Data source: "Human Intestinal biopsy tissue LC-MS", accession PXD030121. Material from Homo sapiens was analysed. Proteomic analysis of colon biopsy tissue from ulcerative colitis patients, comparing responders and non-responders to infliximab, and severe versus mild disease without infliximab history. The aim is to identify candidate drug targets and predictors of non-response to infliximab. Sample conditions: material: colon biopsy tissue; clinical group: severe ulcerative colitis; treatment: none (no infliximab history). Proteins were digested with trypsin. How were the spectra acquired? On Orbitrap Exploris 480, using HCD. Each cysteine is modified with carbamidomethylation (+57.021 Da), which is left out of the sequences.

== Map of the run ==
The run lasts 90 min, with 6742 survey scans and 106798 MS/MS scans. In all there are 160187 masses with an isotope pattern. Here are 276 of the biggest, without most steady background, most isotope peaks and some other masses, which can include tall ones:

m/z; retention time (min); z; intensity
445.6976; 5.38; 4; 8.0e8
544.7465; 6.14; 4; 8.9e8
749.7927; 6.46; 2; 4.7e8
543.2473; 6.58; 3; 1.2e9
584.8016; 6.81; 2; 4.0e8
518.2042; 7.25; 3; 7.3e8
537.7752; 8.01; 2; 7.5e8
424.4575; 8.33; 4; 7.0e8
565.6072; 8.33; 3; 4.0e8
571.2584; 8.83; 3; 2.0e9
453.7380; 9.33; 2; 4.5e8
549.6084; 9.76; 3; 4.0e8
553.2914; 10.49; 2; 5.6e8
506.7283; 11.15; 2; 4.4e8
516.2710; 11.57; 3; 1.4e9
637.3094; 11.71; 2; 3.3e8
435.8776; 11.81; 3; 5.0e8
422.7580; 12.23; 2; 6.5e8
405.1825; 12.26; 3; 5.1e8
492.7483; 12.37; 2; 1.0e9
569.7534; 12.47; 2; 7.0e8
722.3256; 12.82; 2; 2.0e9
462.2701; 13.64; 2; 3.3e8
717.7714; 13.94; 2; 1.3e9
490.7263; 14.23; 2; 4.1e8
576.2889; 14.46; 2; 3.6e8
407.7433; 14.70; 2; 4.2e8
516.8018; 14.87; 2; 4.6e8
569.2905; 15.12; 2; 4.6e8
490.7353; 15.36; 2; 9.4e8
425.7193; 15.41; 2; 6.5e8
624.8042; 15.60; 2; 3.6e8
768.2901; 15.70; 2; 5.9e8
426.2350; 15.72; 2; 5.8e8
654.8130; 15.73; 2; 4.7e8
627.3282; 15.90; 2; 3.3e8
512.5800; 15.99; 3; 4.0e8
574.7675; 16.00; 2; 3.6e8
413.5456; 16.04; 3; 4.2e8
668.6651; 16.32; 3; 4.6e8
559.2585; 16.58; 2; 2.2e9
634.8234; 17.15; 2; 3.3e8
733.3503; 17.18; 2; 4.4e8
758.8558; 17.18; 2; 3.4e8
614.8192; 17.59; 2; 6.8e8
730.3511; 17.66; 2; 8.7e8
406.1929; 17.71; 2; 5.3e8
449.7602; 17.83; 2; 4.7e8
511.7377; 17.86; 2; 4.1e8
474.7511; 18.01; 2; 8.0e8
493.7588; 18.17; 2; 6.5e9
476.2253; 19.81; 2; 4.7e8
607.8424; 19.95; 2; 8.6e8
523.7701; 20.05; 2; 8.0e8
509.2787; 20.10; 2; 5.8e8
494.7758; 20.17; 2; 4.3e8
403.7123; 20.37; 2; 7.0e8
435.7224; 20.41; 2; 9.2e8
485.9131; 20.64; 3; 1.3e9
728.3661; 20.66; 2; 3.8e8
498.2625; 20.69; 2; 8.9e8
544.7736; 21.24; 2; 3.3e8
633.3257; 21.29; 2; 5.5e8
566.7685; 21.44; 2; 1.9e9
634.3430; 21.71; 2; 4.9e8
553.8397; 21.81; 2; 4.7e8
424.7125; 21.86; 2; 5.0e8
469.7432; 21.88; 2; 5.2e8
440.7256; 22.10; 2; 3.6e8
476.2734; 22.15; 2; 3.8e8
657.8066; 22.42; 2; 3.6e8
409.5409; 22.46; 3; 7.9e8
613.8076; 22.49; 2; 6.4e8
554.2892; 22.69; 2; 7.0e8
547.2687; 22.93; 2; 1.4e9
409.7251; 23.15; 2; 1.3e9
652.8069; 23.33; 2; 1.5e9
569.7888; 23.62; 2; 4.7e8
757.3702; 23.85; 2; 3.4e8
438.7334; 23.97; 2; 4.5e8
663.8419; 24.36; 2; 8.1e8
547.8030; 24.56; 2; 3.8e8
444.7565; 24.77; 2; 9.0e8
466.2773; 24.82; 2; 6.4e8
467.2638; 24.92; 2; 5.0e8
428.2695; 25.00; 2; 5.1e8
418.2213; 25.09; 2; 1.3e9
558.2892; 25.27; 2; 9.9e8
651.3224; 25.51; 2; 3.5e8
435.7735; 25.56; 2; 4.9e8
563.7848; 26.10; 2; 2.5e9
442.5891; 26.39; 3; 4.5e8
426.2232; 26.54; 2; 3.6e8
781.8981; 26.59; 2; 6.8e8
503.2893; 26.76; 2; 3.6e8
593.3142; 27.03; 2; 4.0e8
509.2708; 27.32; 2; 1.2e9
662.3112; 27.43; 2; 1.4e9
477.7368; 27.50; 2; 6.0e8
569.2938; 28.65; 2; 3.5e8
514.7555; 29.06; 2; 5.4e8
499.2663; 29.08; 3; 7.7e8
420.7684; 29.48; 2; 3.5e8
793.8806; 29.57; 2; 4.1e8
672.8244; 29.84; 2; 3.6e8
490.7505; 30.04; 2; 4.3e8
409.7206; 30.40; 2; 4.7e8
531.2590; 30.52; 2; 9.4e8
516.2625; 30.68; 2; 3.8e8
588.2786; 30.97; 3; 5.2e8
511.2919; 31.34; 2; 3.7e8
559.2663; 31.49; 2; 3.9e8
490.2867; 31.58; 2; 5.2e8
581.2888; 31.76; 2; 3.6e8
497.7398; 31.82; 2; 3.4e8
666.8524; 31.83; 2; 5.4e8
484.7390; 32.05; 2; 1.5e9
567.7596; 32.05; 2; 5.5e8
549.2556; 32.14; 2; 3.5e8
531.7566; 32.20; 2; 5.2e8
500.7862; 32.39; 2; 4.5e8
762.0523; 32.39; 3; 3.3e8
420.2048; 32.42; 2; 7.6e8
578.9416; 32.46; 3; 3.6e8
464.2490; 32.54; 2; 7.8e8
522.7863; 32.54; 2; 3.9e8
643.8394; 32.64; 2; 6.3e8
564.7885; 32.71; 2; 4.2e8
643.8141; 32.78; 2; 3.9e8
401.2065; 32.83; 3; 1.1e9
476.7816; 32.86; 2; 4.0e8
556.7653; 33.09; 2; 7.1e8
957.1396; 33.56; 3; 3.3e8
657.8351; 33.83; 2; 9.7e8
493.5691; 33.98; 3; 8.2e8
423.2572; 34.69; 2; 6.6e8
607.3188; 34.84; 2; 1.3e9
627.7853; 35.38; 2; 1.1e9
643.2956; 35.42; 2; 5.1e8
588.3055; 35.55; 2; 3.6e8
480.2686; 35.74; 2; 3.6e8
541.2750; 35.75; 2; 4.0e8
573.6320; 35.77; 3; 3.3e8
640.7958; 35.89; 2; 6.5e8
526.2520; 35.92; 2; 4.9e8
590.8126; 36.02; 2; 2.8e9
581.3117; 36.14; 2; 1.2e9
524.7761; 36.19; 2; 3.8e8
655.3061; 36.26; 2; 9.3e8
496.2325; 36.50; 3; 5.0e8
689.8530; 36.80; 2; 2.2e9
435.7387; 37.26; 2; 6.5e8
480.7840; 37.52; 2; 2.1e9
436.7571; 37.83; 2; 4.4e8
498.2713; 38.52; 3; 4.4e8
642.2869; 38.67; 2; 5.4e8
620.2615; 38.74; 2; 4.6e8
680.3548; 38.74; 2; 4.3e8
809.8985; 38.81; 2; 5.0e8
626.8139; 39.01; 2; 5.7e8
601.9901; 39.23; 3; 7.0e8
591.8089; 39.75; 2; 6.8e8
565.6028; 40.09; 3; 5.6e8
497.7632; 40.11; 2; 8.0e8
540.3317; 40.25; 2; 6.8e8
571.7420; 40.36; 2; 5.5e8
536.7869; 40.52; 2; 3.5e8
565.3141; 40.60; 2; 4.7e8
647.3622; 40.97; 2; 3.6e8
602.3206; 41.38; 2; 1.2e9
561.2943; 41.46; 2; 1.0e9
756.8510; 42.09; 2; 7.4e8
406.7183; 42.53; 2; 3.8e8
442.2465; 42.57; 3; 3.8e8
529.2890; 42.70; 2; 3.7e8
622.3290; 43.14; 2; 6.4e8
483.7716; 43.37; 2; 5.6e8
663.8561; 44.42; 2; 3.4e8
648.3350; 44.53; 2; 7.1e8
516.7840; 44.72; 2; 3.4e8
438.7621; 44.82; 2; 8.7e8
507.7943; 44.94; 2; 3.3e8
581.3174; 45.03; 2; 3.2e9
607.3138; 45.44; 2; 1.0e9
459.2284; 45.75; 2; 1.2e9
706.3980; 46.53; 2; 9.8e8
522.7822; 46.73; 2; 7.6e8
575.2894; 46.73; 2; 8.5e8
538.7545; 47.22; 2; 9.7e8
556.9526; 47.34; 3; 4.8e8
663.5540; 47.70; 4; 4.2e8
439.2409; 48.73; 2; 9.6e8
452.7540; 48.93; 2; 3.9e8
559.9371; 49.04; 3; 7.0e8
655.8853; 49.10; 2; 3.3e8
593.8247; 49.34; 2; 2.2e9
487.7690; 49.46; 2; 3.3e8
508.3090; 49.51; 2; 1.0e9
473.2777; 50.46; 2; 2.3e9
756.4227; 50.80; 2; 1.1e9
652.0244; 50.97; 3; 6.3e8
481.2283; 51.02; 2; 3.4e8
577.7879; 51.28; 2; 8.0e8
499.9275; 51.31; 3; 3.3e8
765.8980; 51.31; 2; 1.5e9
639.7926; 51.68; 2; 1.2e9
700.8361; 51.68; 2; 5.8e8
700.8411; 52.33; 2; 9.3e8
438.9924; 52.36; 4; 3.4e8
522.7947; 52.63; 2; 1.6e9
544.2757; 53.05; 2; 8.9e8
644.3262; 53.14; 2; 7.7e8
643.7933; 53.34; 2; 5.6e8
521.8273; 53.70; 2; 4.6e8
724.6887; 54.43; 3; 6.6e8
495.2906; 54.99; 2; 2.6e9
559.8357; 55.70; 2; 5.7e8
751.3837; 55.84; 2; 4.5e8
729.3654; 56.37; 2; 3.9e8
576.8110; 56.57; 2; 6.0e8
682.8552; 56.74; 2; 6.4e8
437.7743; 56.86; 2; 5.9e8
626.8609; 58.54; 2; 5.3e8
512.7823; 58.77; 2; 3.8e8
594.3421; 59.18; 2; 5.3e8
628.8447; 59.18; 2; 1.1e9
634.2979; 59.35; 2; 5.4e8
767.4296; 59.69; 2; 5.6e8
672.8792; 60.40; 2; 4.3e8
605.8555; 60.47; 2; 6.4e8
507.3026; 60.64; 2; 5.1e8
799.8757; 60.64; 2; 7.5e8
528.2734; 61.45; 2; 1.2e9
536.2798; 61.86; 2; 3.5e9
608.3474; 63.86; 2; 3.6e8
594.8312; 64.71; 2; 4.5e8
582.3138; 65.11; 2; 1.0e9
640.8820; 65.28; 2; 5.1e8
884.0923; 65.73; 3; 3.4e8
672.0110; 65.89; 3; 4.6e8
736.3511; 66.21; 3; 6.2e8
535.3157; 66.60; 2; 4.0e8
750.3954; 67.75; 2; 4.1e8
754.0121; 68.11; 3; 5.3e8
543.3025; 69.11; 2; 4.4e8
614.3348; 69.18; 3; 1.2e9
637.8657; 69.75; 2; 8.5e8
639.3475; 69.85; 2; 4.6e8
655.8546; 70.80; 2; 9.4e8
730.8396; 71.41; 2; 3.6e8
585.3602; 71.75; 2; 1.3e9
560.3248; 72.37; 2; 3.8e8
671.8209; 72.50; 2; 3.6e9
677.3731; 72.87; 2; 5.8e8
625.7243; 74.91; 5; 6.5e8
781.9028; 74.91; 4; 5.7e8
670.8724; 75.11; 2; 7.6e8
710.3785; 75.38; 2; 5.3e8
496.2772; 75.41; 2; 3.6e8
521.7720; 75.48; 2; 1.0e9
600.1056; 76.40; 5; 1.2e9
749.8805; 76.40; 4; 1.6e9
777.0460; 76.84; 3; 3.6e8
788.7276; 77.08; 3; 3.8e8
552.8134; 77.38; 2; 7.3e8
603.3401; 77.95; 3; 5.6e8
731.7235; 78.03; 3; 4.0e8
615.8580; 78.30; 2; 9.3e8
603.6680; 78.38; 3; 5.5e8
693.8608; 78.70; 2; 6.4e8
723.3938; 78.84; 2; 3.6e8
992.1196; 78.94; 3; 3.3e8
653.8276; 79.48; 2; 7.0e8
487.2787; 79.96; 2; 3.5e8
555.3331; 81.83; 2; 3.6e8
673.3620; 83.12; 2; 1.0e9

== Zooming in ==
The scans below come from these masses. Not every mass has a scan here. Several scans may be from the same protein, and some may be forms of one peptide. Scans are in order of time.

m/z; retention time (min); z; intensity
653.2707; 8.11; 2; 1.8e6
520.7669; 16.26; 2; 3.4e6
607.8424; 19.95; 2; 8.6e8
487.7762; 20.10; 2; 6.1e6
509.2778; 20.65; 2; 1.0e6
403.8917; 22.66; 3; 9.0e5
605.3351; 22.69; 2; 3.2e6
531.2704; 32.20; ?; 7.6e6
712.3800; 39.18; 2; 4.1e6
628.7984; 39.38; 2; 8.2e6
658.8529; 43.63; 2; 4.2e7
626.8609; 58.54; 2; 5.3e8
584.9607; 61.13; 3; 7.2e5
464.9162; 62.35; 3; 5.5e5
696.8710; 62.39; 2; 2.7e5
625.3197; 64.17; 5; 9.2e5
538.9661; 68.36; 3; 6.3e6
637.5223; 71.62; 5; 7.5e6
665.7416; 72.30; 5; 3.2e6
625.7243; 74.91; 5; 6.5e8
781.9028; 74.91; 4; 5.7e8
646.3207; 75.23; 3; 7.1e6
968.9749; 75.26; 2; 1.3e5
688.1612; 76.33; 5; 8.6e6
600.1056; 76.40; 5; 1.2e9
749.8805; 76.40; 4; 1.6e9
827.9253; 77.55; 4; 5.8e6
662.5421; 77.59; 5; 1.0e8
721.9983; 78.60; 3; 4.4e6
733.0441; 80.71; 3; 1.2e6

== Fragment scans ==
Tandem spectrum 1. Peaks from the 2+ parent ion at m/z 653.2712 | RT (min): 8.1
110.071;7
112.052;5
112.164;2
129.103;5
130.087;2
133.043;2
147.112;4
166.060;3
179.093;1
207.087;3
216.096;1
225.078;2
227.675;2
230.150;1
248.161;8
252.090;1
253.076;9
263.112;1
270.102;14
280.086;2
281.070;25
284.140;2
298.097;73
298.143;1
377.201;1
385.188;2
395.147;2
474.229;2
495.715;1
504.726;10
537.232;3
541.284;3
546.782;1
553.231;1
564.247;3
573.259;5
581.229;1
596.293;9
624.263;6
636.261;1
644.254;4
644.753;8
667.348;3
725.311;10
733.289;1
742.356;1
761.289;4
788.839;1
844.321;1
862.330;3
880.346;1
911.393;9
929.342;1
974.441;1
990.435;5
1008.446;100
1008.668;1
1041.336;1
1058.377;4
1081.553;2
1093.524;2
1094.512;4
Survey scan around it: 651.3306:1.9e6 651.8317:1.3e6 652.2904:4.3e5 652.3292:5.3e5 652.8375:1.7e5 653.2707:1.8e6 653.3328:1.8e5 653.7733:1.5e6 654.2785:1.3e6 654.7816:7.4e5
Ranked matches:
1. CHPWTSCETK (0.99)
Marked peaks: 110.071 is imm(H), 129.103 is y1-H2O, 130.087 is y1-NH3, 133.043 is a1, 147.112 is y1, 230.150 is y2-H2O, 248.161 is y2, 270.102 is a2, 280.086 is b2-H2O, 284.140 is int PW, 298.097 is b2, 377.201 is y3, 385.188 is int PWT, 395.147 is b3, 495.715 is y8-H2O^2, 504.726 is y8^2, 537.232 is y4, 553.231 is a4, 564.247 is y9-H2O^2, 573.259 is y9^2, 581.229 is b4, 624.263 is y5, 644.254 is precursor-H2O^2, 644.753 is precursor-NH3^2, 725.311 is y6, 761.289 is int PWTSCE, 911.393 is y7, 929.342 is b7, 990.435 is y8-H2O, 1008.446 is y8, 1058.377 is b8

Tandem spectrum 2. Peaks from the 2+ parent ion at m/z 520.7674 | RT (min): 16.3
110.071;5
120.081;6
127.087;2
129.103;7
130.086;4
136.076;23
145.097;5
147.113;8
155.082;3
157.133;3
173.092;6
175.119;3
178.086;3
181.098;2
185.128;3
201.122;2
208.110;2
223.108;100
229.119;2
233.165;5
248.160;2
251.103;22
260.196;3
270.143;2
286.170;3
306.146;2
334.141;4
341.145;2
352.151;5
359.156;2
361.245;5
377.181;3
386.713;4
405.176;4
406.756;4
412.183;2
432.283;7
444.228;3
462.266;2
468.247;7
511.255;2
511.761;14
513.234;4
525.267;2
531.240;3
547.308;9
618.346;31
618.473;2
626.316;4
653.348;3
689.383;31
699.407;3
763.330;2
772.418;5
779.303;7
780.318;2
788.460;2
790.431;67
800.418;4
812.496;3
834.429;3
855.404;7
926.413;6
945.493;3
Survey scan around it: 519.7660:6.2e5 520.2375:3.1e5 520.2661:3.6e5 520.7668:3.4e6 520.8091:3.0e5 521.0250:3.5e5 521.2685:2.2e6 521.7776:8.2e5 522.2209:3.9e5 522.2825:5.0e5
Ranked matches:
1. SYTAADATLK (0.99)
Marked peaks: 129.103 is y1-H2O, 130.086 is y1-NH3, 136.076 is imm(Y), 145.097 is int TA-CO, 147.113 is y1, 155.082 is int TA-H2O, 173.092 is int TA, 223.108 is a2, 251.103 is b2, 260.196 is y2, 334.141 is b3-H2O, 352.151 is b3, 359.156 is int TAAD, 361.245 is y3, 386.713 is y8-H2O^2, 405.176 is b4-H2O, 432.283 is y4, 468.247 is y9-H2O^2, 511.761 is precursor-H2O^2, 547.308 is y5, 618.346 is y6, 689.383 is y7, 763.330 is b8-H2O, 772.418 is y8-H2O, 790.431 is y8

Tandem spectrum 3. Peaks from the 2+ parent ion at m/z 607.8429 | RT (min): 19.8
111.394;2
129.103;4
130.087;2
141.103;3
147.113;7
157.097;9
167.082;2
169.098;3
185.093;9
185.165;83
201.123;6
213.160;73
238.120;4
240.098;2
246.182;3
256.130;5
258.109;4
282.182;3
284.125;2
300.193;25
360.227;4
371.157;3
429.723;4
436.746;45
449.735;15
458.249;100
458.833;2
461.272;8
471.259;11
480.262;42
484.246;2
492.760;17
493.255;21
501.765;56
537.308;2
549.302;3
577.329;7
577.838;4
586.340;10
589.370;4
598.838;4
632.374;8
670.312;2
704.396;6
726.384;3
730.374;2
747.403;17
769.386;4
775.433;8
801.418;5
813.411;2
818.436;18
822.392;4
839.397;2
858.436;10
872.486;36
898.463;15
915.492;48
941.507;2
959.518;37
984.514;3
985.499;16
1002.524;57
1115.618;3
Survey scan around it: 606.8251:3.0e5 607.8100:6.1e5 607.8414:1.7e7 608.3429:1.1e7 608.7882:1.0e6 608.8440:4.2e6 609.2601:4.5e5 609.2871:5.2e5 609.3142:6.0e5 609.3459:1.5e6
Ranked matches:
1. VLSPADK[+43.0058]TNVK (0.90)
Marked peaks: 129.103 is y1-H2O, 130.087 is y1-NH3, 141.103 is int PA-CO, 147.113 is y1, 157.097 is int SP-CO, 167.082 is int SP-H2O, 169.098 is int PA, 185.093 is int SP, 185.165 is a2, 201.123 is int LS, 213.160 is b2, 238.120 is int SPA-H2O, 246.182 is y2, 256.130 is int SPA, 282.182 is b3-H2O, 284.125 is int PAD, 300.193 is b3, 360.227 is y3, 371.157 is int SPAD, 449.735 is y8-NH3^2, 458.249 is y8^2, 461.272 is y4, 492.760 is y9-H2O^2, 493.255 is y9-NH3^2, 501.765 is y9^2, 549.302 is y10-H2O^2, 598.838 is precursor-H2O^2, 632.374 is y5, 730.374 is y6-NH3, 747.403 is y6, 801.418 is y7-NH3, 818.436 is y7, 898.463 is y8-NH3, 915.492 is y8, 984.514 is y9-H2O, 985.499 is y9-NH3, 1002.524 is y9, 1115.618 is y10

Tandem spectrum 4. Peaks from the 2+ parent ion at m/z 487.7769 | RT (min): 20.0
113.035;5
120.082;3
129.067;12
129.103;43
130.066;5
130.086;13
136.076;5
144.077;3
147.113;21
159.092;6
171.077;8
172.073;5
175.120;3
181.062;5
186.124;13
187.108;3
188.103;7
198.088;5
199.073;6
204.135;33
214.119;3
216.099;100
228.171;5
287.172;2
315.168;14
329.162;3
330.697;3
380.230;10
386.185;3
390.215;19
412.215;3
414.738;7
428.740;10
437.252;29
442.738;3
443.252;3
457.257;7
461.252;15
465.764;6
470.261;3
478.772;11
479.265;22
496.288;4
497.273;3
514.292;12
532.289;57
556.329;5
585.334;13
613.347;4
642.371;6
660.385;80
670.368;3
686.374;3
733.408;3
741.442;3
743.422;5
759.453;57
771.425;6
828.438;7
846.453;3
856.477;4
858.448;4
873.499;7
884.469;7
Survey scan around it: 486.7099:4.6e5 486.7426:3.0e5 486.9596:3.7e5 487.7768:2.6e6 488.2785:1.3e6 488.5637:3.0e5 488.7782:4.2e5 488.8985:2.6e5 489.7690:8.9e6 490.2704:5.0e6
Ranked matches:
1. TNVKAAWGK (0.99)
Marked peaks: 129.103 is y1-H2O, 130.086 is y1-NH3, 147.113 is y1, 159.092 is imm(W), 186.124 is y2-H2O, 187.108 is y2-NH3, 188.103 is a2, 198.088 is b2-H2O, 199.073 is b2-NH3, 204.135 is y2, 214.119 is int NV, 216.099 is b2, 228.171 is int VK, 287.172 is a3, 315.168 is b3, 329.162 is int AAW, 330.697 is y6^2, 380.230 is y7^2, 386.185 is int AAWG, 390.215 is y3, 428.740 is y8-NH3^2, 437.252 is y8^2, 457.257 is int KAAW, 461.252 is y4, 478.772 is precursor-H2O^2, 479.265 is precursor-NH3^2, 496.288 is b5-H2O, 497.273 is b5-NH3, 532.289 is y5, 585.334 is b6, 660.385 is y6, 743.422 is a7, 759.453 is y7, 771.425 is b7, 828.438 is b8, 856.477 is y8-NH3, 873.499 is y8

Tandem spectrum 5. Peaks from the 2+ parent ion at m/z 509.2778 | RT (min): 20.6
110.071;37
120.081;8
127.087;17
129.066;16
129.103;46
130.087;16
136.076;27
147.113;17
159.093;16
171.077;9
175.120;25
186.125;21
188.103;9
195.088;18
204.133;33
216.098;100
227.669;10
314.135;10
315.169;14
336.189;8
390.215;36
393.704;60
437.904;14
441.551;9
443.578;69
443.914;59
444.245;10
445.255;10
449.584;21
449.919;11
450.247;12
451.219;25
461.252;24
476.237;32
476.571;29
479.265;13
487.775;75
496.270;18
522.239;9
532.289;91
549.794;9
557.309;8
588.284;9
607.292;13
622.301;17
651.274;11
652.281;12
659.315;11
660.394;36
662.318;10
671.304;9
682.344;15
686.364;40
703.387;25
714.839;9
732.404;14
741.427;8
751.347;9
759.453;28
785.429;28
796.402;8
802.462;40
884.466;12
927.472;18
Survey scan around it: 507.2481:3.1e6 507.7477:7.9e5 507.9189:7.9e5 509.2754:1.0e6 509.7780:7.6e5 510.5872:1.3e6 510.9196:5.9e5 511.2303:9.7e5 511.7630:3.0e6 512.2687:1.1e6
Relative to scan 4, the neutral mass is about 43.00 Da heavier. Shared peaks include that scan's b2, b3, y1, y2, y3, y4 and y5. Moved by the same mass: that scan's y6 to 703.387, y7 to 802.462.
Ranked matches:
1. TNVK[+43.0058]AAWGK (0.90)
Marked peaks: 129.103 is y1-H2O, 130.087 is y1-NH3, 147.113 is y1, 159.093 is imm(W), 186.125 is y2-H2O, 188.103 is a2, 204.133 is y2, 216.098 is b2, 315.169 is b3, 390.215 is y3, 450.247 is y8-NH3^2, 461.252 is y4, 532.289 is y5, 557.309 is b5, 686.364 is y6-NH3, 703.387 is y6, 785.429 is y7-NH3, 796.402 is b7-H2O, 802.462 is y7

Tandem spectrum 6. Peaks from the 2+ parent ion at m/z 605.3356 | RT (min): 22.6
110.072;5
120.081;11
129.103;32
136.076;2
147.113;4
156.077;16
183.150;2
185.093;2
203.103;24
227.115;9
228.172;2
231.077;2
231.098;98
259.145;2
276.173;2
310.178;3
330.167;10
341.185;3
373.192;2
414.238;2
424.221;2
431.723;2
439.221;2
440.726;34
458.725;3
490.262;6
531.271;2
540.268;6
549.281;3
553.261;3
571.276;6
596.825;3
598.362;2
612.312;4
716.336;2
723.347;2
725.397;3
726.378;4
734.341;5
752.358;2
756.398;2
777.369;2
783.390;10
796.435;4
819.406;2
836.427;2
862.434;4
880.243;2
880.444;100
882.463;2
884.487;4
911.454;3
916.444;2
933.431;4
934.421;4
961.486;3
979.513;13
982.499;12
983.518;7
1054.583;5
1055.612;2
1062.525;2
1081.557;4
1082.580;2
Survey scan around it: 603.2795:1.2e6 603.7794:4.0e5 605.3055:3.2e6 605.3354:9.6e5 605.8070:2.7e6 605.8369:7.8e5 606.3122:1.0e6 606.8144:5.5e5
Ranked matches:
1. KVADALTNAVAH (0.99)
Marked peaks: 110.072 is imm(H), 156.077 is y1, 227.115 is y2, 228.172 is b2, 414.238 is b4, 596.825 is precursor-NH3^2, 598.362 is b6, 612.312 is y6, 725.397 is y7, 796.435 is y8, 884.487 is b9, 911.454 is y9, 982.499 is y10

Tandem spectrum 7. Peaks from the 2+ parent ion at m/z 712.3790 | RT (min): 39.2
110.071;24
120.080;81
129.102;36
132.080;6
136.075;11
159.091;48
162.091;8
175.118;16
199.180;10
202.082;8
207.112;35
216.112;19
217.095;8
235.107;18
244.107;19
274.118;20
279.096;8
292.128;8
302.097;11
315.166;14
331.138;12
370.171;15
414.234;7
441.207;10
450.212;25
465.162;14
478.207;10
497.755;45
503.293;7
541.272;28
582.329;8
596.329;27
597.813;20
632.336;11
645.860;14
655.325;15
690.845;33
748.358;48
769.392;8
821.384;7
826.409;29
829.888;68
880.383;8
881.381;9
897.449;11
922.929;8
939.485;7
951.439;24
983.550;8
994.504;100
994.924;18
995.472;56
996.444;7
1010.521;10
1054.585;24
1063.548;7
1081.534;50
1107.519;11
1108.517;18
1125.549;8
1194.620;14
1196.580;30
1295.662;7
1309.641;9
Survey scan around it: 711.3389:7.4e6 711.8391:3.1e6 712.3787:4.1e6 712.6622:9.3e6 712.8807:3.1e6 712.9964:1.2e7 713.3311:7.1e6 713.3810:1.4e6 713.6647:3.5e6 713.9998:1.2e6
Compared with scan 6, the neutral mass is about 214.09 Da heavier. Recurring here: scan 6's b4. Moved by the same mass: scan 6's y1 to 370.171 (y3 here), y2 to 441.207 (y4 here), y6 to 826.409 (y8 here), y7 to 939.485 (y9 here), y8 to 1010.521 (y10 here).
Ranked matches:
1. KVADALTNAVAHVD (0.99)
Marked peaks: 110.071 is imm(H), 370.171 is y3, 414.234 is b4, 441.207 is y4, 596.329 is b12^2, 645.860 is b13^2, 826.409 is y8, 939.485 is y9, 983.550 is b10, 1010.521 is y10, 1054.585 is b11, 1108.517 is y11-NH3, 1125.549 is y11, 1196.580 is y12, 1295.662 is y13

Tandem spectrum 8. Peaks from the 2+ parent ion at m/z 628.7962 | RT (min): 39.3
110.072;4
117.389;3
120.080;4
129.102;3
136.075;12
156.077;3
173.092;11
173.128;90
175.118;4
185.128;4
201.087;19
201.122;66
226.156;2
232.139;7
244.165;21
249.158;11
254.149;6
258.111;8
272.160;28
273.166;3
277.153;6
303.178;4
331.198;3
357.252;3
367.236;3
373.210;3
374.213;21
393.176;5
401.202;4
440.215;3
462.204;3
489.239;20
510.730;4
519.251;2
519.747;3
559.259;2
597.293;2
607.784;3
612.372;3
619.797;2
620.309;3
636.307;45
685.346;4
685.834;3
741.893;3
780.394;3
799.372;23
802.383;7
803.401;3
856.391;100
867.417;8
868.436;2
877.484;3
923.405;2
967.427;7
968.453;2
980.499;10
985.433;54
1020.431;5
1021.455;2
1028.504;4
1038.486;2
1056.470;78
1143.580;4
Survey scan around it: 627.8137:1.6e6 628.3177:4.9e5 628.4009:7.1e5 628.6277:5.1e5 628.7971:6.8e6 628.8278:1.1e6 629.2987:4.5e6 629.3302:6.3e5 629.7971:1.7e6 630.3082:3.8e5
Ranked matches:
1. SLAEGYFDAAGR (0.99)
Marked peaks: 120.080 is imm(F), 136.075 is imm(Y), 173.092 is int AE-CO, 173.128 is a2, 175.118 is y1, 185.128 is int LA, 201.087 is int AE, 201.122 is b2, 232.139 is y2, 244.165 is a3, 254.149 is b3-H2O, 272.160 is b3, 303.178 is y3, 373.210 is a4, 374.213 is y4, 401.202 is b4, 440.215 is b5-H2O, 489.239 is y5, 619.797 is precursor-H2O^2, 636.307 is y6, 799.372 is y7, 856.391 is y8, 967.427 is y9-H2O, 985.433 is y9, 1056.470 is y10

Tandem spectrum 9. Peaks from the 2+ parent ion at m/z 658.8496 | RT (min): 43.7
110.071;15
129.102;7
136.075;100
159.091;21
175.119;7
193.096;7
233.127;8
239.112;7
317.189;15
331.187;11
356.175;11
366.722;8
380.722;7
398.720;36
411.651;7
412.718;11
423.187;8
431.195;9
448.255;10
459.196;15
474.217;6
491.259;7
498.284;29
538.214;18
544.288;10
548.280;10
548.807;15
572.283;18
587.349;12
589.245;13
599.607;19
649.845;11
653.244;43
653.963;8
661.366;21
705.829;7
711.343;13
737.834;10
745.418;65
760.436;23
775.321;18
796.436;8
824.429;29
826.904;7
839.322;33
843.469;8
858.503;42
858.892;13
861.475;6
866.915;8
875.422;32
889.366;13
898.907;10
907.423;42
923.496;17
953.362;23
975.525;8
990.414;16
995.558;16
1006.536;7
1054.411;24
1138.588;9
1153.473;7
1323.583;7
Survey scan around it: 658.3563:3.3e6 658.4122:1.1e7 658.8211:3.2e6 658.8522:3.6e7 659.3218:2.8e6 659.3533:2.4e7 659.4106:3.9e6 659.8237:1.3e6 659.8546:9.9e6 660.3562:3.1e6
Ranked matches:
1. GYTHLSAGELLR (0.99)
Marked peaks: 110.071 is imm(H), 136.075 is imm(Y), 175.119 is y1, 193.096 is a2, 459.196 is b4, 498.284 is y9^2, 544.288 is a5, 548.807 is y10^2, 572.283 is b5, 587.349 is y5, 649.845 is precursor-H2O^2, 745.418 is y7, 858.503 is y8, 995.558 is y9

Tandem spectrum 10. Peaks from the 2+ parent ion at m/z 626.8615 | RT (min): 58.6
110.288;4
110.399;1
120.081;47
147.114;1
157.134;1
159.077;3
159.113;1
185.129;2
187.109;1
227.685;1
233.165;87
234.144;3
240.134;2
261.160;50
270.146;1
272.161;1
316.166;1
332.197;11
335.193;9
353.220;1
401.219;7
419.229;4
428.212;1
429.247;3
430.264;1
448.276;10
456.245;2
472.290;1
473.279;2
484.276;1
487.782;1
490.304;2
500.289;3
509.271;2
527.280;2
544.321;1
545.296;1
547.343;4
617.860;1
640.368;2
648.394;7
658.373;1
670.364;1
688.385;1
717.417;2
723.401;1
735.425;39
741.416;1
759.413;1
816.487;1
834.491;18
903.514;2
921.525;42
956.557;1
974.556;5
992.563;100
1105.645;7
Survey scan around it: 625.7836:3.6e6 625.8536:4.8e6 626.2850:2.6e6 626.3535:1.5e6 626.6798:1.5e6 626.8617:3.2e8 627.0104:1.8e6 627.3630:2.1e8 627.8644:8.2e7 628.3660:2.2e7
Ranked matches:
1. FLASVSTVLTSK (0.99)
Marked peaks: 120.081 is imm(F), 147.114 is y1, 157.134 is int LA-CO, 159.077 is int AS, 159.113 is int SV-CO, 185.129 is int LA, 187.109 is int SV, 233.165 is a2, 234.144 is y2, 261.160 is b2, 272.161 is int LAS, 332.197 is b3, 335.193 is y3, 401.219 is b4-H2O, 419.229 is b4, 430.264 is y4-H2O, 448.276 is y4, 487.782 is y10-H2O^2, 500.289 is b5-H2O, 544.321 is y11-H2O^2, 547.343 is y5, 617.860 is precursor-H2O^2, 648.394 is y6, 717.417 is y7-H2O, 735.425 is y7, 816.487 is y8-H2O, 834.491 is y8, 903.514 is y9-H2O, 921.525 is y9, 974.556 is y10-H2O, 992.563 is y10, 1105.645 is y11

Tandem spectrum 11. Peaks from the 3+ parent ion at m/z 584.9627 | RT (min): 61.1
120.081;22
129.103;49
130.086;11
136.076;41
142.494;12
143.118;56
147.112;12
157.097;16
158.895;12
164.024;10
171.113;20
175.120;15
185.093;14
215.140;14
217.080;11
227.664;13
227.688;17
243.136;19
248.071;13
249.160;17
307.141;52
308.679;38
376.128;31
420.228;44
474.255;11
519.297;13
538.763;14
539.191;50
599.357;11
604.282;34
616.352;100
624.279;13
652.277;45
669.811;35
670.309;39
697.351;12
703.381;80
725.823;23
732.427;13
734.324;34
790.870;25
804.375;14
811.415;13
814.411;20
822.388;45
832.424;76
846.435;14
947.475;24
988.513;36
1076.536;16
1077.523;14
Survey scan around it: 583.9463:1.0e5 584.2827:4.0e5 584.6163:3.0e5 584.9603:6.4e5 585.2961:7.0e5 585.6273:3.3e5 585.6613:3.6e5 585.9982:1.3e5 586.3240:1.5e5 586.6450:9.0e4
Ranked matches:
1. SCQYILGVESPVICK (0.99)
Marked peaks: 129.103 is y1-H2O, 130.086 is y1-NH3, 136.076 is imm(Y), 143.118 is int LG-CO, 147.112 is y1, 157.097 is int GV, 171.113 is int LG, 185.093 is int SP, 217.080 is int ES, 248.071 is b2, 307.141 is y2, 308.679 is y5^2, 376.128 is b3, 420.228 is y3, 519.297 is y4, 539.191 is b4, 616.352 is y5, 624.279 is a5, 652.277 is b5, 703.381 is y6, 804.375 is b7-H2O, 814.411 is y7-H2O, 822.388 is b7, 832.424 is y7, 988.513 is y9

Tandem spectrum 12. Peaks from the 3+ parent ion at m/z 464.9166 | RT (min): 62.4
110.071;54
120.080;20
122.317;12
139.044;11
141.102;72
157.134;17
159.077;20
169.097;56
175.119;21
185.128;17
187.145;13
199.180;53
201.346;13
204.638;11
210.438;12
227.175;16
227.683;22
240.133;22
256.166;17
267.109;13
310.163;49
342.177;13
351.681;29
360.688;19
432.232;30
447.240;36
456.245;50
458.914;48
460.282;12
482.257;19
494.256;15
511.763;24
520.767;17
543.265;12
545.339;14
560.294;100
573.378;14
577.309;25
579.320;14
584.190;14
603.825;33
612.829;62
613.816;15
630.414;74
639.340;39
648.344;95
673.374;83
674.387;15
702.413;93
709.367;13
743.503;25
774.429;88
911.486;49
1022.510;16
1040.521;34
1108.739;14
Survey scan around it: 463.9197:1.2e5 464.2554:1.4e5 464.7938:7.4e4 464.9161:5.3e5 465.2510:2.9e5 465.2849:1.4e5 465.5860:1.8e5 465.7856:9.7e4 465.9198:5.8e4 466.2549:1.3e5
Ranked matches:
1. PAAIEHTIQWAR (0.99)
Marked peaks: 110.071 is imm(H), 141.102 is a2, 157.134 is int AI-CO, 169.097 is b2, 175.119 is y1, 185.128 is int AI, 240.133 is b3, 256.166 is int AAI, 267.109 is int EH, 310.163 is b6^2, 351.681 is b7-H2O^2, 360.688 is b7^2, 432.232 is y3, 447.240 is y7-H2O^2, 456.245 is y7^2, 458.914 is precursor-H2O^3, 482.257 is b5, 511.763 is y8-H2O^2, 520.767 is y8^2, 543.265 is y4-NH3, 560.294 is y4, 577.309 is y9^2, 603.825 is y10-H2O^2, 612.829 is y10^2, 639.340 is y11-H2O^2, 648.344 is y11^2, 673.374 is y5, 774.429 is y6, 911.486 is y7, 1022.510 is y8-H2O, 1040.521 is y8

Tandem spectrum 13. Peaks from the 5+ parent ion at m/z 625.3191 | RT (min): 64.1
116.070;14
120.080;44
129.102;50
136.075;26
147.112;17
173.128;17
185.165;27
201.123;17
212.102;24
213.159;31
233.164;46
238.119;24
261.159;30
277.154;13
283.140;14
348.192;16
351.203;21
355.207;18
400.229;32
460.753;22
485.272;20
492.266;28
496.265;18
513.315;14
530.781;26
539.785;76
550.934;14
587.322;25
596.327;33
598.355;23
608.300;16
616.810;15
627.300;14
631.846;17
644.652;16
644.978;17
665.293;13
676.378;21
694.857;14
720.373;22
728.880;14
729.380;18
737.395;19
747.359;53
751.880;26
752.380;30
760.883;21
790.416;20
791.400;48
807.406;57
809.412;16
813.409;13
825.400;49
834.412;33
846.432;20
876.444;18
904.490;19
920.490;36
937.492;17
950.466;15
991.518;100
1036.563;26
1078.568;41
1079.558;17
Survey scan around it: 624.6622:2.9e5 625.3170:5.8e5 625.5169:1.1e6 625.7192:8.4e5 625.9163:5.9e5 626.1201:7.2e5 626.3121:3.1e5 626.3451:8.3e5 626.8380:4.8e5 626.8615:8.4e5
Ranked matches:
1. KVADALT[-18.0106]NAVAHVDDM[+15.9949]PNALSALSDLHAHK (0.75)
Marked peaks: 129.102 is y1-H2O, 147.112 is y1, 173.128 is int LS-CO, 201.123 is int LS, 212.102 is int PN, 283.140 is int PNA, 355.207 is y3, 460.753 is y8^2, 485.272 is b5, 492.266 is y4, 496.265 is y9^2, 530.781 is y10-H2O^2, 539.785 is y10^2, 587.322 is b12^2, 596.327 is y11^2, 598.355 is b6, 631.846 is y12^2, 644.652 is b19^3, 720.373 is y6, 728.880 is y14-NH3^2, 729.380 is y14-NH3^2+i, 737.395 is y14^2, 751.880 is b15^2, 752.380 is b15^2+i, 807.406 is y7, 825.400 is b16^2, 920.490 is y8, 991.518 is y9, 1036.563 is b11, 1078.568 is y10

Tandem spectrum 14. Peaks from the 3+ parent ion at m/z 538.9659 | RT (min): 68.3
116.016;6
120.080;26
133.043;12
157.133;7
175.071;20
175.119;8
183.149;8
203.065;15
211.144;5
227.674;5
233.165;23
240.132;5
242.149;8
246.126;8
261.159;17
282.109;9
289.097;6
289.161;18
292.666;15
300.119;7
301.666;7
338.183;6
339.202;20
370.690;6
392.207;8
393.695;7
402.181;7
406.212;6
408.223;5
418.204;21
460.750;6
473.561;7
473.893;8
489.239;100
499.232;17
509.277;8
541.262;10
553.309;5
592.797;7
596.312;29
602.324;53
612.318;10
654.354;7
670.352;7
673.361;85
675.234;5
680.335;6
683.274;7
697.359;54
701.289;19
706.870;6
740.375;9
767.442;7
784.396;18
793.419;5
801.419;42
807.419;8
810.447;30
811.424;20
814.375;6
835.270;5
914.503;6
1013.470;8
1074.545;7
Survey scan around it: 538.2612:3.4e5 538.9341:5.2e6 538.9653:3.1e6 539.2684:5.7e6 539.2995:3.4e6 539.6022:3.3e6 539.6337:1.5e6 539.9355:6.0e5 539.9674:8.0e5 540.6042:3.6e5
Relative to scan 10, this peptide measures about 362.17 Da heavier. Shared peaks include scan 10's b2. Moved by the same mass: that scan's y1 to 509.277 (y3 here), y2 to 596.312 (y4 here), y3 to 697.359 (y5 here), y4 to 810.447 (y6 here).
Ranked matches:
1. FLASVSTVLTSK[+43.0058]YR (0.90)
Marked peaks: 120.080 is imm(F), 175.119 is y1, 233.165 is a2, 261.159 is b2, 338.183 is y2, 509.277 is y3, 596.312 is y4, 680.335 is y5-NH3, 697.359 is y5, 793.419 is y6-NH3, 810.447 is y6

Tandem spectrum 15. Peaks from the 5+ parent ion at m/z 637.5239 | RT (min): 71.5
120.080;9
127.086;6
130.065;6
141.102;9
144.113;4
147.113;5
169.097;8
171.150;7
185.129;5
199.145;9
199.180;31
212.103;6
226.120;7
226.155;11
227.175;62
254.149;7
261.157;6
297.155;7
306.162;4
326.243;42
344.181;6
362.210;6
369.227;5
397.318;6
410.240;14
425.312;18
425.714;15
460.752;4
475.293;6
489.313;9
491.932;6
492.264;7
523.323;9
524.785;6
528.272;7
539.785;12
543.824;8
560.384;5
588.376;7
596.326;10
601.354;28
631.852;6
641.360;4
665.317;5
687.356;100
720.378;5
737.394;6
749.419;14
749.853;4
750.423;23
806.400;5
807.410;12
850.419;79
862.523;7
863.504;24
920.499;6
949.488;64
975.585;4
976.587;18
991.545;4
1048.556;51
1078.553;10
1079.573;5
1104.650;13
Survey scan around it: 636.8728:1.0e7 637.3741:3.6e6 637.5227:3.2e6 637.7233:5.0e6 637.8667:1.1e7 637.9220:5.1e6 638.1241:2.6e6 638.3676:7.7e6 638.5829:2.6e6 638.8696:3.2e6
Ranked matches:
1. K[+43.0058]VADALTNAVAHVDDM[+15.9949]PNALSALSDLHAHK (0.40)
Marked peaks: 127.086 is b2-H2O^2, 144.113 is a1, 147.113 is y1, 254.149 is b2-NH3, 460.752 is y8^2, 491.932 is y14^3, 492.264 is y4, 528.272 is b5, 539.785 is y10^2, 596.326 is y11^2, 631.852 is y12^2, 641.360 is b6, 720.378 is y6, 737.394 is y14^2, 807.410 is y7, 920.499 is y8, 1078.553 is y10, 1079.573 is b11-H2O

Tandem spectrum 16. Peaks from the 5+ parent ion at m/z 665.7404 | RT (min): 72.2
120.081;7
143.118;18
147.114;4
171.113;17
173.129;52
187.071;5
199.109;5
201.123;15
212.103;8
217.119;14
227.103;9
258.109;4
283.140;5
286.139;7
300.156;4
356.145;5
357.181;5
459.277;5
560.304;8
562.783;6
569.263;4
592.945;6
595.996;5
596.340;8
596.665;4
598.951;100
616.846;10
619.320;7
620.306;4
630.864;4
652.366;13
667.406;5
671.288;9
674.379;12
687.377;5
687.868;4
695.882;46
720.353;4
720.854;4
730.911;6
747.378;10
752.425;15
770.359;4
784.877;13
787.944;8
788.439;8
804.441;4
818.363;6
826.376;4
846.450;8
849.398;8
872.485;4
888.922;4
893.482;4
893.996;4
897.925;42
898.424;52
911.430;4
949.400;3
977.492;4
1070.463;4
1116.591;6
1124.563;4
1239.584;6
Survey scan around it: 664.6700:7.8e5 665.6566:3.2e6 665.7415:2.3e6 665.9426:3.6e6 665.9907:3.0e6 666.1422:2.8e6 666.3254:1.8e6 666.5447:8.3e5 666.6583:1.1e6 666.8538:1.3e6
Ranked matches:
1. VADALTNAVAHVDDM[+15.9949]PNALSALSDLHAHK[+43.0058]LR (0.35)
Marked peaks: 143.118 is a2, 171.113 is b2, 258.109 is int ADA, 283.140 is int PNA, 286.139 is b3, 300.156 is int DAL, 357.181 is b4, 459.277 is y7^2, 560.304 is y9^2, 595.996 is y16^3, 616.846 is y10^2, 652.366 is y11^2, 667.406 is y5, 687.377 is y12-NH3^2, 695.882 is y12^2, 752.425 is y13^2, 770.359 is b15^2, 787.944 is y14^2, 788.439 is y14^2+i, 893.482 is y16^2, 911.430 is b18^2

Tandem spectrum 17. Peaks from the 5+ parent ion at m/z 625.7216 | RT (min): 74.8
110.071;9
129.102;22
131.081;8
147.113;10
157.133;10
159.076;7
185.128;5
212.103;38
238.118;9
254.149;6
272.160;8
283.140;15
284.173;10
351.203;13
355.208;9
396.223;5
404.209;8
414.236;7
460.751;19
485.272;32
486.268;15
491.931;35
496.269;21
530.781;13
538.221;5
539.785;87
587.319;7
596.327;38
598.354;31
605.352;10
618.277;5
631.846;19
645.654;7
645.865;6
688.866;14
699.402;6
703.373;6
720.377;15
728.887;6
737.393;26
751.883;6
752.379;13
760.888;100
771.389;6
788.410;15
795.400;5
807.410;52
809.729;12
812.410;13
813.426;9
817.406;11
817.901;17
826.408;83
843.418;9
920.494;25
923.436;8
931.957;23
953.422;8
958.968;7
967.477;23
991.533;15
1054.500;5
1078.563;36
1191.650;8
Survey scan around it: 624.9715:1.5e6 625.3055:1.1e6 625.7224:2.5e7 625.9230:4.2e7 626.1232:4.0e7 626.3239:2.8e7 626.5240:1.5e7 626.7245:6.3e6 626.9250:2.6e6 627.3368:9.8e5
Compared with scan 7, the neutral mass is about 1700.83 Da heavier. Recurring here: scan 7's b4, b12^2 and b13^2.
Ranked matches:
1. KVADALTNAVAHVDDMPNALSALSDLHAHK (0.99)
Marked peaks: 110.071 is imm(H), 129.102 is y1-H2O, 131.081 is int SA-CO, 147.113 is y1, 157.133 is int AL-CO, 159.076 is int SA, 185.128 is int AL, 212.103 is int PN, 254.149 is int ALS-H2O, 272.160 is int ALS, 283.140 is int PNA, 284.173 is y2, 355.208 is y3, 396.223 is b4-H2O, 404.209 is y7^2, 414.236 is b4, 460.751 is y8^2, 485.272 is b5, 491.931 is y14^3, 496.269 is y9^2, 530.781 is y10-H2O^2, 539.785 is y10^2, 587.319 is b12-H2O^2, 596.327 is b12^2, 598.354 is b6, 605.352 is y5, 631.846 is y12^2, 645.865 is b13^2, 688.866 is y13^2, 699.402 is b7, 703.373 is b14^2, 720.377 is y6, 728.887 is y14-NH3^2, 737.393 is y14^2, 751.883 is b15-H2O^2, 752.379 is b15-NH3^2, 760.888 is b15^2, 771.389 is y22^3, 807.410 is y7, 817.406 is b16-H2O^2, 817.901 is b16-NH3^2, 826.408 is b16^2, 920.494 is y8, 923.436 is b18-NH3^2, 931.957 is b18^2, 958.968 is b19-NH3^2, 967.477 is b19^2, 991.533 is y9, 1078.563 is y10, 1191.650 is b12

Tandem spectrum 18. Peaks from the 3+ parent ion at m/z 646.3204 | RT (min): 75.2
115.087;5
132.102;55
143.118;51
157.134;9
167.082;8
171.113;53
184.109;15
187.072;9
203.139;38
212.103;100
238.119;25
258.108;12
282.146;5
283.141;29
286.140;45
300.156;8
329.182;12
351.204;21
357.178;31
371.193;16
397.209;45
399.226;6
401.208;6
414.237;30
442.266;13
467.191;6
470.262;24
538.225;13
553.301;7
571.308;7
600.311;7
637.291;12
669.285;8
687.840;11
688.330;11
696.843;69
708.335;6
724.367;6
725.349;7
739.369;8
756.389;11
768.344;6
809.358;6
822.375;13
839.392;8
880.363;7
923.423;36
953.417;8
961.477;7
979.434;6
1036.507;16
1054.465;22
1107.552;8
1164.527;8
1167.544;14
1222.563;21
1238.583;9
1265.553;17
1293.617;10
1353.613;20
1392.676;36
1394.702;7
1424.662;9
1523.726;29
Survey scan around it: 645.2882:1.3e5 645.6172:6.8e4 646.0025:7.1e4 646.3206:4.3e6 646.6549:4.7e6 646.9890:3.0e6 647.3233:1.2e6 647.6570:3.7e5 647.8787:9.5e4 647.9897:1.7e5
Ranked matches:
1. VADALTNAVAHVDDMPNAL (0.99)
Marked peaks: 132.102 is y1, 143.118 is a2, 171.113 is b2, 184.109 is int PN-CO, 187.072 is int AD, 203.139 is y2, 212.103 is int PN, 258.108 is int ADA, 283.141 is int PNA, 286.140 is b3, 300.156 is y3-NH3, 329.182 is a4, 357.178 is b4, 371.193 is int ADAL, 397.209 is y4-NH3, 414.237 is y4, 442.266 is a5, 467.191 is int HVDD, 470.262 is b5, 553.301 is b6-H2O, 571.308 is b6, 687.840 is b14-H2O^2, 688.330 is b14-NH3^2, 696.843 is b14^2, 725.349 is y14-H2O^2, 739.369 is b8-NH3, 756.389 is b8, 1392.676 is b14, 1523.726 is b15

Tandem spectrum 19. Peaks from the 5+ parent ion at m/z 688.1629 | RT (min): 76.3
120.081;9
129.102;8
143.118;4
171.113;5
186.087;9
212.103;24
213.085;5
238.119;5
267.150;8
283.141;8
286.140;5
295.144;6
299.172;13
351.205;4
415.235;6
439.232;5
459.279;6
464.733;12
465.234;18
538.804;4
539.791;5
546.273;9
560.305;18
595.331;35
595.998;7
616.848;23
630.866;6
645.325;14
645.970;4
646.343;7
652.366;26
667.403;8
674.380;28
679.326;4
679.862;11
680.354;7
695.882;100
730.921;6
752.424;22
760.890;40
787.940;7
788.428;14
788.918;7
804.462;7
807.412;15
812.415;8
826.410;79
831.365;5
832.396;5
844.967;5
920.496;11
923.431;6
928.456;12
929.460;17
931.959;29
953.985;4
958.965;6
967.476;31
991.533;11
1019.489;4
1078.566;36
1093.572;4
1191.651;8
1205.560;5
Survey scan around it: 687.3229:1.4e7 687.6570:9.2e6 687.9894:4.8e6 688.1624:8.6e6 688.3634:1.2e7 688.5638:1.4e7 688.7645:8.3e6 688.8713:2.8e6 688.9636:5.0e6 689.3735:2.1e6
Ranked matches:
1. KVADALTNAVAHVDDMPNALSALSDLHAHK[+43.0058]LR (0.35)
Marked peaks: 143.118 is int VA-CO, 171.113 is int VA, 186.087 is int NA, 212.103 is int PN, 283.141 is int PNA, 286.140 is int VAD, 299.172 is int NAL, 459.279 is y7^2, 560.305 is y9^2, 595.998 is y16^3, 616.848 is y10^2, 645.325 is b19^3, 652.366 is y11^2, 667.403 is y5, 695.882 is y12^2, 752.424 is y13^2, 760.890 is b15^2, 787.940 is y14^2, 804.462 is y6, 826.410 is b16^2, 844.967 is y15^2, 931.959 is b18^2, 958.965 is b19-NH3^2, 967.476 is b19^2, 1191.651 is b12

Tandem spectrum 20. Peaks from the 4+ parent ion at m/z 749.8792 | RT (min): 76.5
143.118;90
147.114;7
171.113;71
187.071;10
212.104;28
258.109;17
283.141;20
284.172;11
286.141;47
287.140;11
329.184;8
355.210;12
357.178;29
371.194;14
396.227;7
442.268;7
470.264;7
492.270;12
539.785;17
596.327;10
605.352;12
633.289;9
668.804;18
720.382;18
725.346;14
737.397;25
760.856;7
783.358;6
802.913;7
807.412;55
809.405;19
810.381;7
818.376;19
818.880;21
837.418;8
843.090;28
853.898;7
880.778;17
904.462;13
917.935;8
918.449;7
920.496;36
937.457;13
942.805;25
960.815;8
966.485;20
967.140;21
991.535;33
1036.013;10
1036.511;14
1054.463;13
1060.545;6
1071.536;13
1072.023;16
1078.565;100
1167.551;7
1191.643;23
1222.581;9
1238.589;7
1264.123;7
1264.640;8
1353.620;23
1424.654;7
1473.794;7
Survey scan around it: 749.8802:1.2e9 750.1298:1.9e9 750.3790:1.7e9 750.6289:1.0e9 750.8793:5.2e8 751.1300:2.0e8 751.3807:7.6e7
Against scan 17, this peptide measures about 128.08 Da lighter. Shared peaks include scan 17's y5, y6, y7, y8, y9, y10, y10^2 and y14^2. Moved by the same mass: that scan's b5 to 357.178 (b4 here), b6 to 470.264 (b5 here).
Ranked matches:
1. VADALTNAVAHVDDMPNALSALSDLHAHK (0.99)
Marked peaks: 143.118 is a2, 147.114 is y1, 171.113 is b2, 187.071 is int AD, 212.104 is int PN, 258.109 is int ADA, 283.141 is int PNA, 284.172 is y2, 286.141 is b3, 329.184 is a4, 355.210 is y3, 357.178 is b4, 371.194 is int ADAL, 396.227 is int PNAL, 442.268 is a5, 470.264 is b5, 492.270 is y4, 539.785 is y10^2, 596.327 is y11^2, 605.352 is y5, 720.382 is y6, 737.397 is y14^2, 802.913 is y15^2, 807.412 is y7, 809.405 is y23^3, 843.090 is y24^3, 880.778 is y25^3, 904.462 is y26^3, 917.935 is y17^2, 920.496 is y8, 942.805 is y27^3, 966.485 is y28^3, 991.535 is y9, 1036.013 is y19^2, 1036.511 is y19^2+i, 1060.545 is y10-H2O, 1071.536 is y20^2, 1078.565 is y10, 1191.643 is y11, 1264.123 is y24^2, 1473.794 is y14

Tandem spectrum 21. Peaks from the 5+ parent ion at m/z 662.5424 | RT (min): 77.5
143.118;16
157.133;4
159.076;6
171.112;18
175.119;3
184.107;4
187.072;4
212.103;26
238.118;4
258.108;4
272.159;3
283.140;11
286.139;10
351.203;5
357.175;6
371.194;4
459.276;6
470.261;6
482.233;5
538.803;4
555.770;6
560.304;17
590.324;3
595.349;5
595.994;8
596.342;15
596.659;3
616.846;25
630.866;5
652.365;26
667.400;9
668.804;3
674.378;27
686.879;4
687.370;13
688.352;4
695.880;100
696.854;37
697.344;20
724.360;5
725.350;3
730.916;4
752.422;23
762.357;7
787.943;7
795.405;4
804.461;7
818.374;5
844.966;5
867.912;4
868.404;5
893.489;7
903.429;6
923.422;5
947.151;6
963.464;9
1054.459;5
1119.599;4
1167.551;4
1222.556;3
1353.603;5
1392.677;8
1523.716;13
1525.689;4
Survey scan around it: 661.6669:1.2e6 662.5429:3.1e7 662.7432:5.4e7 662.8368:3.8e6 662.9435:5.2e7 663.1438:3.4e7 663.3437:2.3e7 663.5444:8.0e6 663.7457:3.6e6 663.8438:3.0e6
Relative to scan 20, the neutral mass is about 312.19 Da heavier. Recurring here: scan 20's b2, b3, b4 and b5. Shifted by that mass, divided by the ion's charge: that scan's y3 to 667.400 (y5 here), y4 to 804.461 (y6 here), y7 to 1119.599 (y9 here), y10^2 to 695.880 (y12^2 here), y11^2 to 752.422 (y13^2 here).
Ranked matches:
1. VADALTNAVAHVDDMPNALSALSDLHAHK[+43.0058]LR (0.85)
Marked peaks: 143.118 is a2, 159.076 is int SA, 171.112 is b2, 175.119 is y1, 184.107 is int PN-CO, 187.072 is int AD, 212.103 is int PN, 258.108 is int ADA, 272.159 is int ALS, 283.140 is int PNA, 286.139 is b3, 357.175 is b4, 371.194 is int ADAL, 459.276 is y7^2, 470.261 is b5, 560.304 is y9^2, 595.994 is y16^3, 616.846 is y10^2, 652.365 is y11^2, 667.400 is y5, 686.879 is y12-H2O^2, 687.370 is y12-NH3^2, 695.880 is y12^2, 752.422 is y13^2, 762.357 is b15^2, 787.943 is y14^2, 804.461 is y6, 844.966 is y15^2, 867.912 is b17^2, 893.489 is y16^2, 903.429 is b18^2, 947.151 is y26^3, 1119.599 is y9, 1392.677 is b14, 1523.716 is b15

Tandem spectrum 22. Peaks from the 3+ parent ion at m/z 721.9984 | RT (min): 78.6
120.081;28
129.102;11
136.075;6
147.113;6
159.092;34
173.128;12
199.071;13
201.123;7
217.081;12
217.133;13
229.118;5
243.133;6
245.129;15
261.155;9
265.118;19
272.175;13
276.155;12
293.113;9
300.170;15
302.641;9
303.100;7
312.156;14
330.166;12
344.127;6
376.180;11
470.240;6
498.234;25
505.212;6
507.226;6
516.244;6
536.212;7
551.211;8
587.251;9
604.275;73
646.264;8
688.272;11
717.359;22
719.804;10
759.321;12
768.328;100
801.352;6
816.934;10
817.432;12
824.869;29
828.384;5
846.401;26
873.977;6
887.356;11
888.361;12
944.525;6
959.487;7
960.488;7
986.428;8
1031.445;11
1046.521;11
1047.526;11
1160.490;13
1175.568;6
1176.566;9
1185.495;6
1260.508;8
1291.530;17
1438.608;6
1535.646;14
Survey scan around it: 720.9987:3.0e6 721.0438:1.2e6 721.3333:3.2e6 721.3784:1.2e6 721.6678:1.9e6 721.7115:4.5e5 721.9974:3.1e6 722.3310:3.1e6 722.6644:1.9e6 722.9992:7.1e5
Ranked matches:
1. ESIWLPFMETELHCDEK (0.99)
Marked peaks: 120.081 is imm(F), 129.102 is y1-H2O, 147.113 is y1, 159.092 is imm(W), 173.128 is int SI-CO, 199.071 is b2-H2O, 201.123 is int SI, 217.081 is b2, 217.133 is int PF-CO, 243.133 is int EL, 245.129 is int PF, 272.175 is int IW-CO, 276.155 is y2, 300.170 is int IW, 312.156 is b3-H2O, 330.166 is b3, 498.234 is b4-H2O, 505.212 is int PFME, 507.226 is y8-H2O^2, 516.244 is b4, 551.211 is y4, 646.264 is y10^2, 688.272 is y5, 719.804 is y11^2, 759.321 is y12-H2O^2, 768.328 is y12^2, 801.352 is y6, 824.869 is y13^2, 1031.445 is y8, 1160.490 is y9, 1291.530 is y10, 1438.608 is y11, 1535.646 is y12
Probable second peptide in the scan: EYFGGFGEVESIELPMDNK, charge 3, m/z 721.00; its peaks: 261.155 is y2, 293.113 is b2, 376.180 is y3, 604.275 is y5, 717.359 is y6, 846.401 is y7, 887.356 is b8, 959.487 is y8, 986.428 is b9, 1046.521 is y9, 1175.568 is y10

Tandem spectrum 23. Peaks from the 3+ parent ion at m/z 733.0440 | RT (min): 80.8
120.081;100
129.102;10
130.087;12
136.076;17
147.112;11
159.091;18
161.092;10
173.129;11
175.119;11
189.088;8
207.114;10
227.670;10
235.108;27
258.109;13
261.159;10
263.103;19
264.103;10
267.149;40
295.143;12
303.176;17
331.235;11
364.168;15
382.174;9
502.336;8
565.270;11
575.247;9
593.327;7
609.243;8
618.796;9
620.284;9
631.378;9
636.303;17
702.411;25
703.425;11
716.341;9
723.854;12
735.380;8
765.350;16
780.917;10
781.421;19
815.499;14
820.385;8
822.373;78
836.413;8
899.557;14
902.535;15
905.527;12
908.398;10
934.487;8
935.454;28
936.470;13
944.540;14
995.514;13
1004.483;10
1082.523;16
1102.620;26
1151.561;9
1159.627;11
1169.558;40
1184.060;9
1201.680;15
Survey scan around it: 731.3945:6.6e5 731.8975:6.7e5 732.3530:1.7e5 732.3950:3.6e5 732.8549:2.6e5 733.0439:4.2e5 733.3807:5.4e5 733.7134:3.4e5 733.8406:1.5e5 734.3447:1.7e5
Ranked matches:
1. STGEAFVQFASQEIAEK[+43.0058]ALK (0.90)
Marked peaks: 120.081 is imm(F), 129.102 is y1-H2O, 130.087 is y1-NH3, 147.112 is y1, 161.092 is a2, 189.088 is b2, 258.109 is int GEA, 331.235 is y3, 502.336 is y4, 575.247 is b6-H2O, 631.378 is y5, 702.411 is y6, 815.499 is y7, 820.385 is b8, 944.540 is y8, 1159.627 is y10

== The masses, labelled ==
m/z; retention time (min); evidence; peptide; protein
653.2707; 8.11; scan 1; CHPWTSCETK; CD40
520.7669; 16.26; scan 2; SYTAADATLK; UBA6
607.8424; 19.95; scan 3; VLSPADK[+43.0058]TNVK; HBA1 (or a close relative)
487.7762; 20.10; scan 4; TNVKAAWGK; HBA1 (or a close relative)
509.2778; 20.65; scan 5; TNVK[+43.0058]AAWGK; HBA1 (or a close relative)
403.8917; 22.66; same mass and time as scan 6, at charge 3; KVADALTNAVAH; HBA1 (or a close relative)
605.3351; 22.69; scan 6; KVADALTNAVAH; HBA1 (or a close relative)
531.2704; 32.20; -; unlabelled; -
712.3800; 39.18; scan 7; KVADALTNAVAHVD; HBA1 (or a close relative)
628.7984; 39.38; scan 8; SLAEGYFDAAGR; LANCL1
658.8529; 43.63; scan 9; GYTHLSAGELLR; CMPK1
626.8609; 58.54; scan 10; FLASVSTVLTSK; HBA1 (or a close relative)
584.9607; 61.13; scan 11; SCQYILGVESPVICK; ERLEC1
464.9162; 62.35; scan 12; PAAIEHTIQWAR; UBA6
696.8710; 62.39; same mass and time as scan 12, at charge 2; PAAIEHTIQWAR; UBA6
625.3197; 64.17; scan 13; KVADALT[-18.0106]NAVAHVDDM[+15.9949]PNALSALSDLHAHK (uncertain); HBA1 (or a close relative), if the peptide is right
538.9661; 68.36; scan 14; FLASVSTVLTSK[+43.0058]YR; HBA1 (or a close relative)
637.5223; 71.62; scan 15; K[+43.0058]VADALTNAVAHVDDM[+15.9949]PNALSALSDLHAHK (only a guess); HBA1 (or a close relative), if the peptide is right
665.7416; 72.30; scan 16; VADALTNAVAHVDDM[+15.9949]PNALSALSDLHAHK[+43.0058]LR (only a guess); HBA1 (or a close relative), if the peptide is right
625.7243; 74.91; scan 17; KVADALTNAVAHVDDMPNALSALSDLHAHK; HBA1 (or a close relative)
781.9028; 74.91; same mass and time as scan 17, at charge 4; KVADALTNAVAHVDDMPNALSALSDLHAHK; HBA1 (or a close relative)
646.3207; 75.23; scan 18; VADALTNAVAHVDDMPNAL; HBA1 (or a close relative)
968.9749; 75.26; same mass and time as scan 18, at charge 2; VADALTNAVAHVDDMPNAL; HBA1 (or a close relative)
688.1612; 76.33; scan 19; KVADALTNAVAHVDDMPNALSALSDLHAHK[+43.0058]LR (only a guess); HBA1 (or a close relative), if the peptide is right
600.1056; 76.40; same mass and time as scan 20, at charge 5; VADALTNAVAHVDDMPNALSALSDLHAHK; HBA1 (or a close relative)
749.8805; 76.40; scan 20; VADALTNAVAHVDDMPNALSALSDLHAHK; HBA1 (or a close relative)
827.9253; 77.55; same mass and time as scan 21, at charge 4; VADALTNAVAHVDDMPNALSALSDLHAHK[+43.0058]LR; HBA1 (or a close relative)
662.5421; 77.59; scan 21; VADALTNAVAHVDDMPNALSALSDLHAHK[+43.0058]LR; HBA1 (or a close relative)
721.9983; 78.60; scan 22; ESIWLPFMETELHCDEK; RBBP9
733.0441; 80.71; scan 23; STGEAFVQFASQEIAEK[+43.0058]ALK; HNRNPH1 (or a close relative)

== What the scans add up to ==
- Scans 2 and 12: 2 peptides of Ubiquitin-like modifier-activating enzyme 6 (UBA6, A0AVT1). These scans cover residues 522-531 and 631-642 of its 1052 residues.
- Scans 3, 4, 5, 6, 7, 10, 14, 17, 18, 20 and 21: 10 peptides of Hemoglobin subunit alpha (HBA1, P69905). These scans cover residues 2-17, 62-93 and 129-142 of its 142 residues. Scans 13, 15, 16 and 19 may belong here too.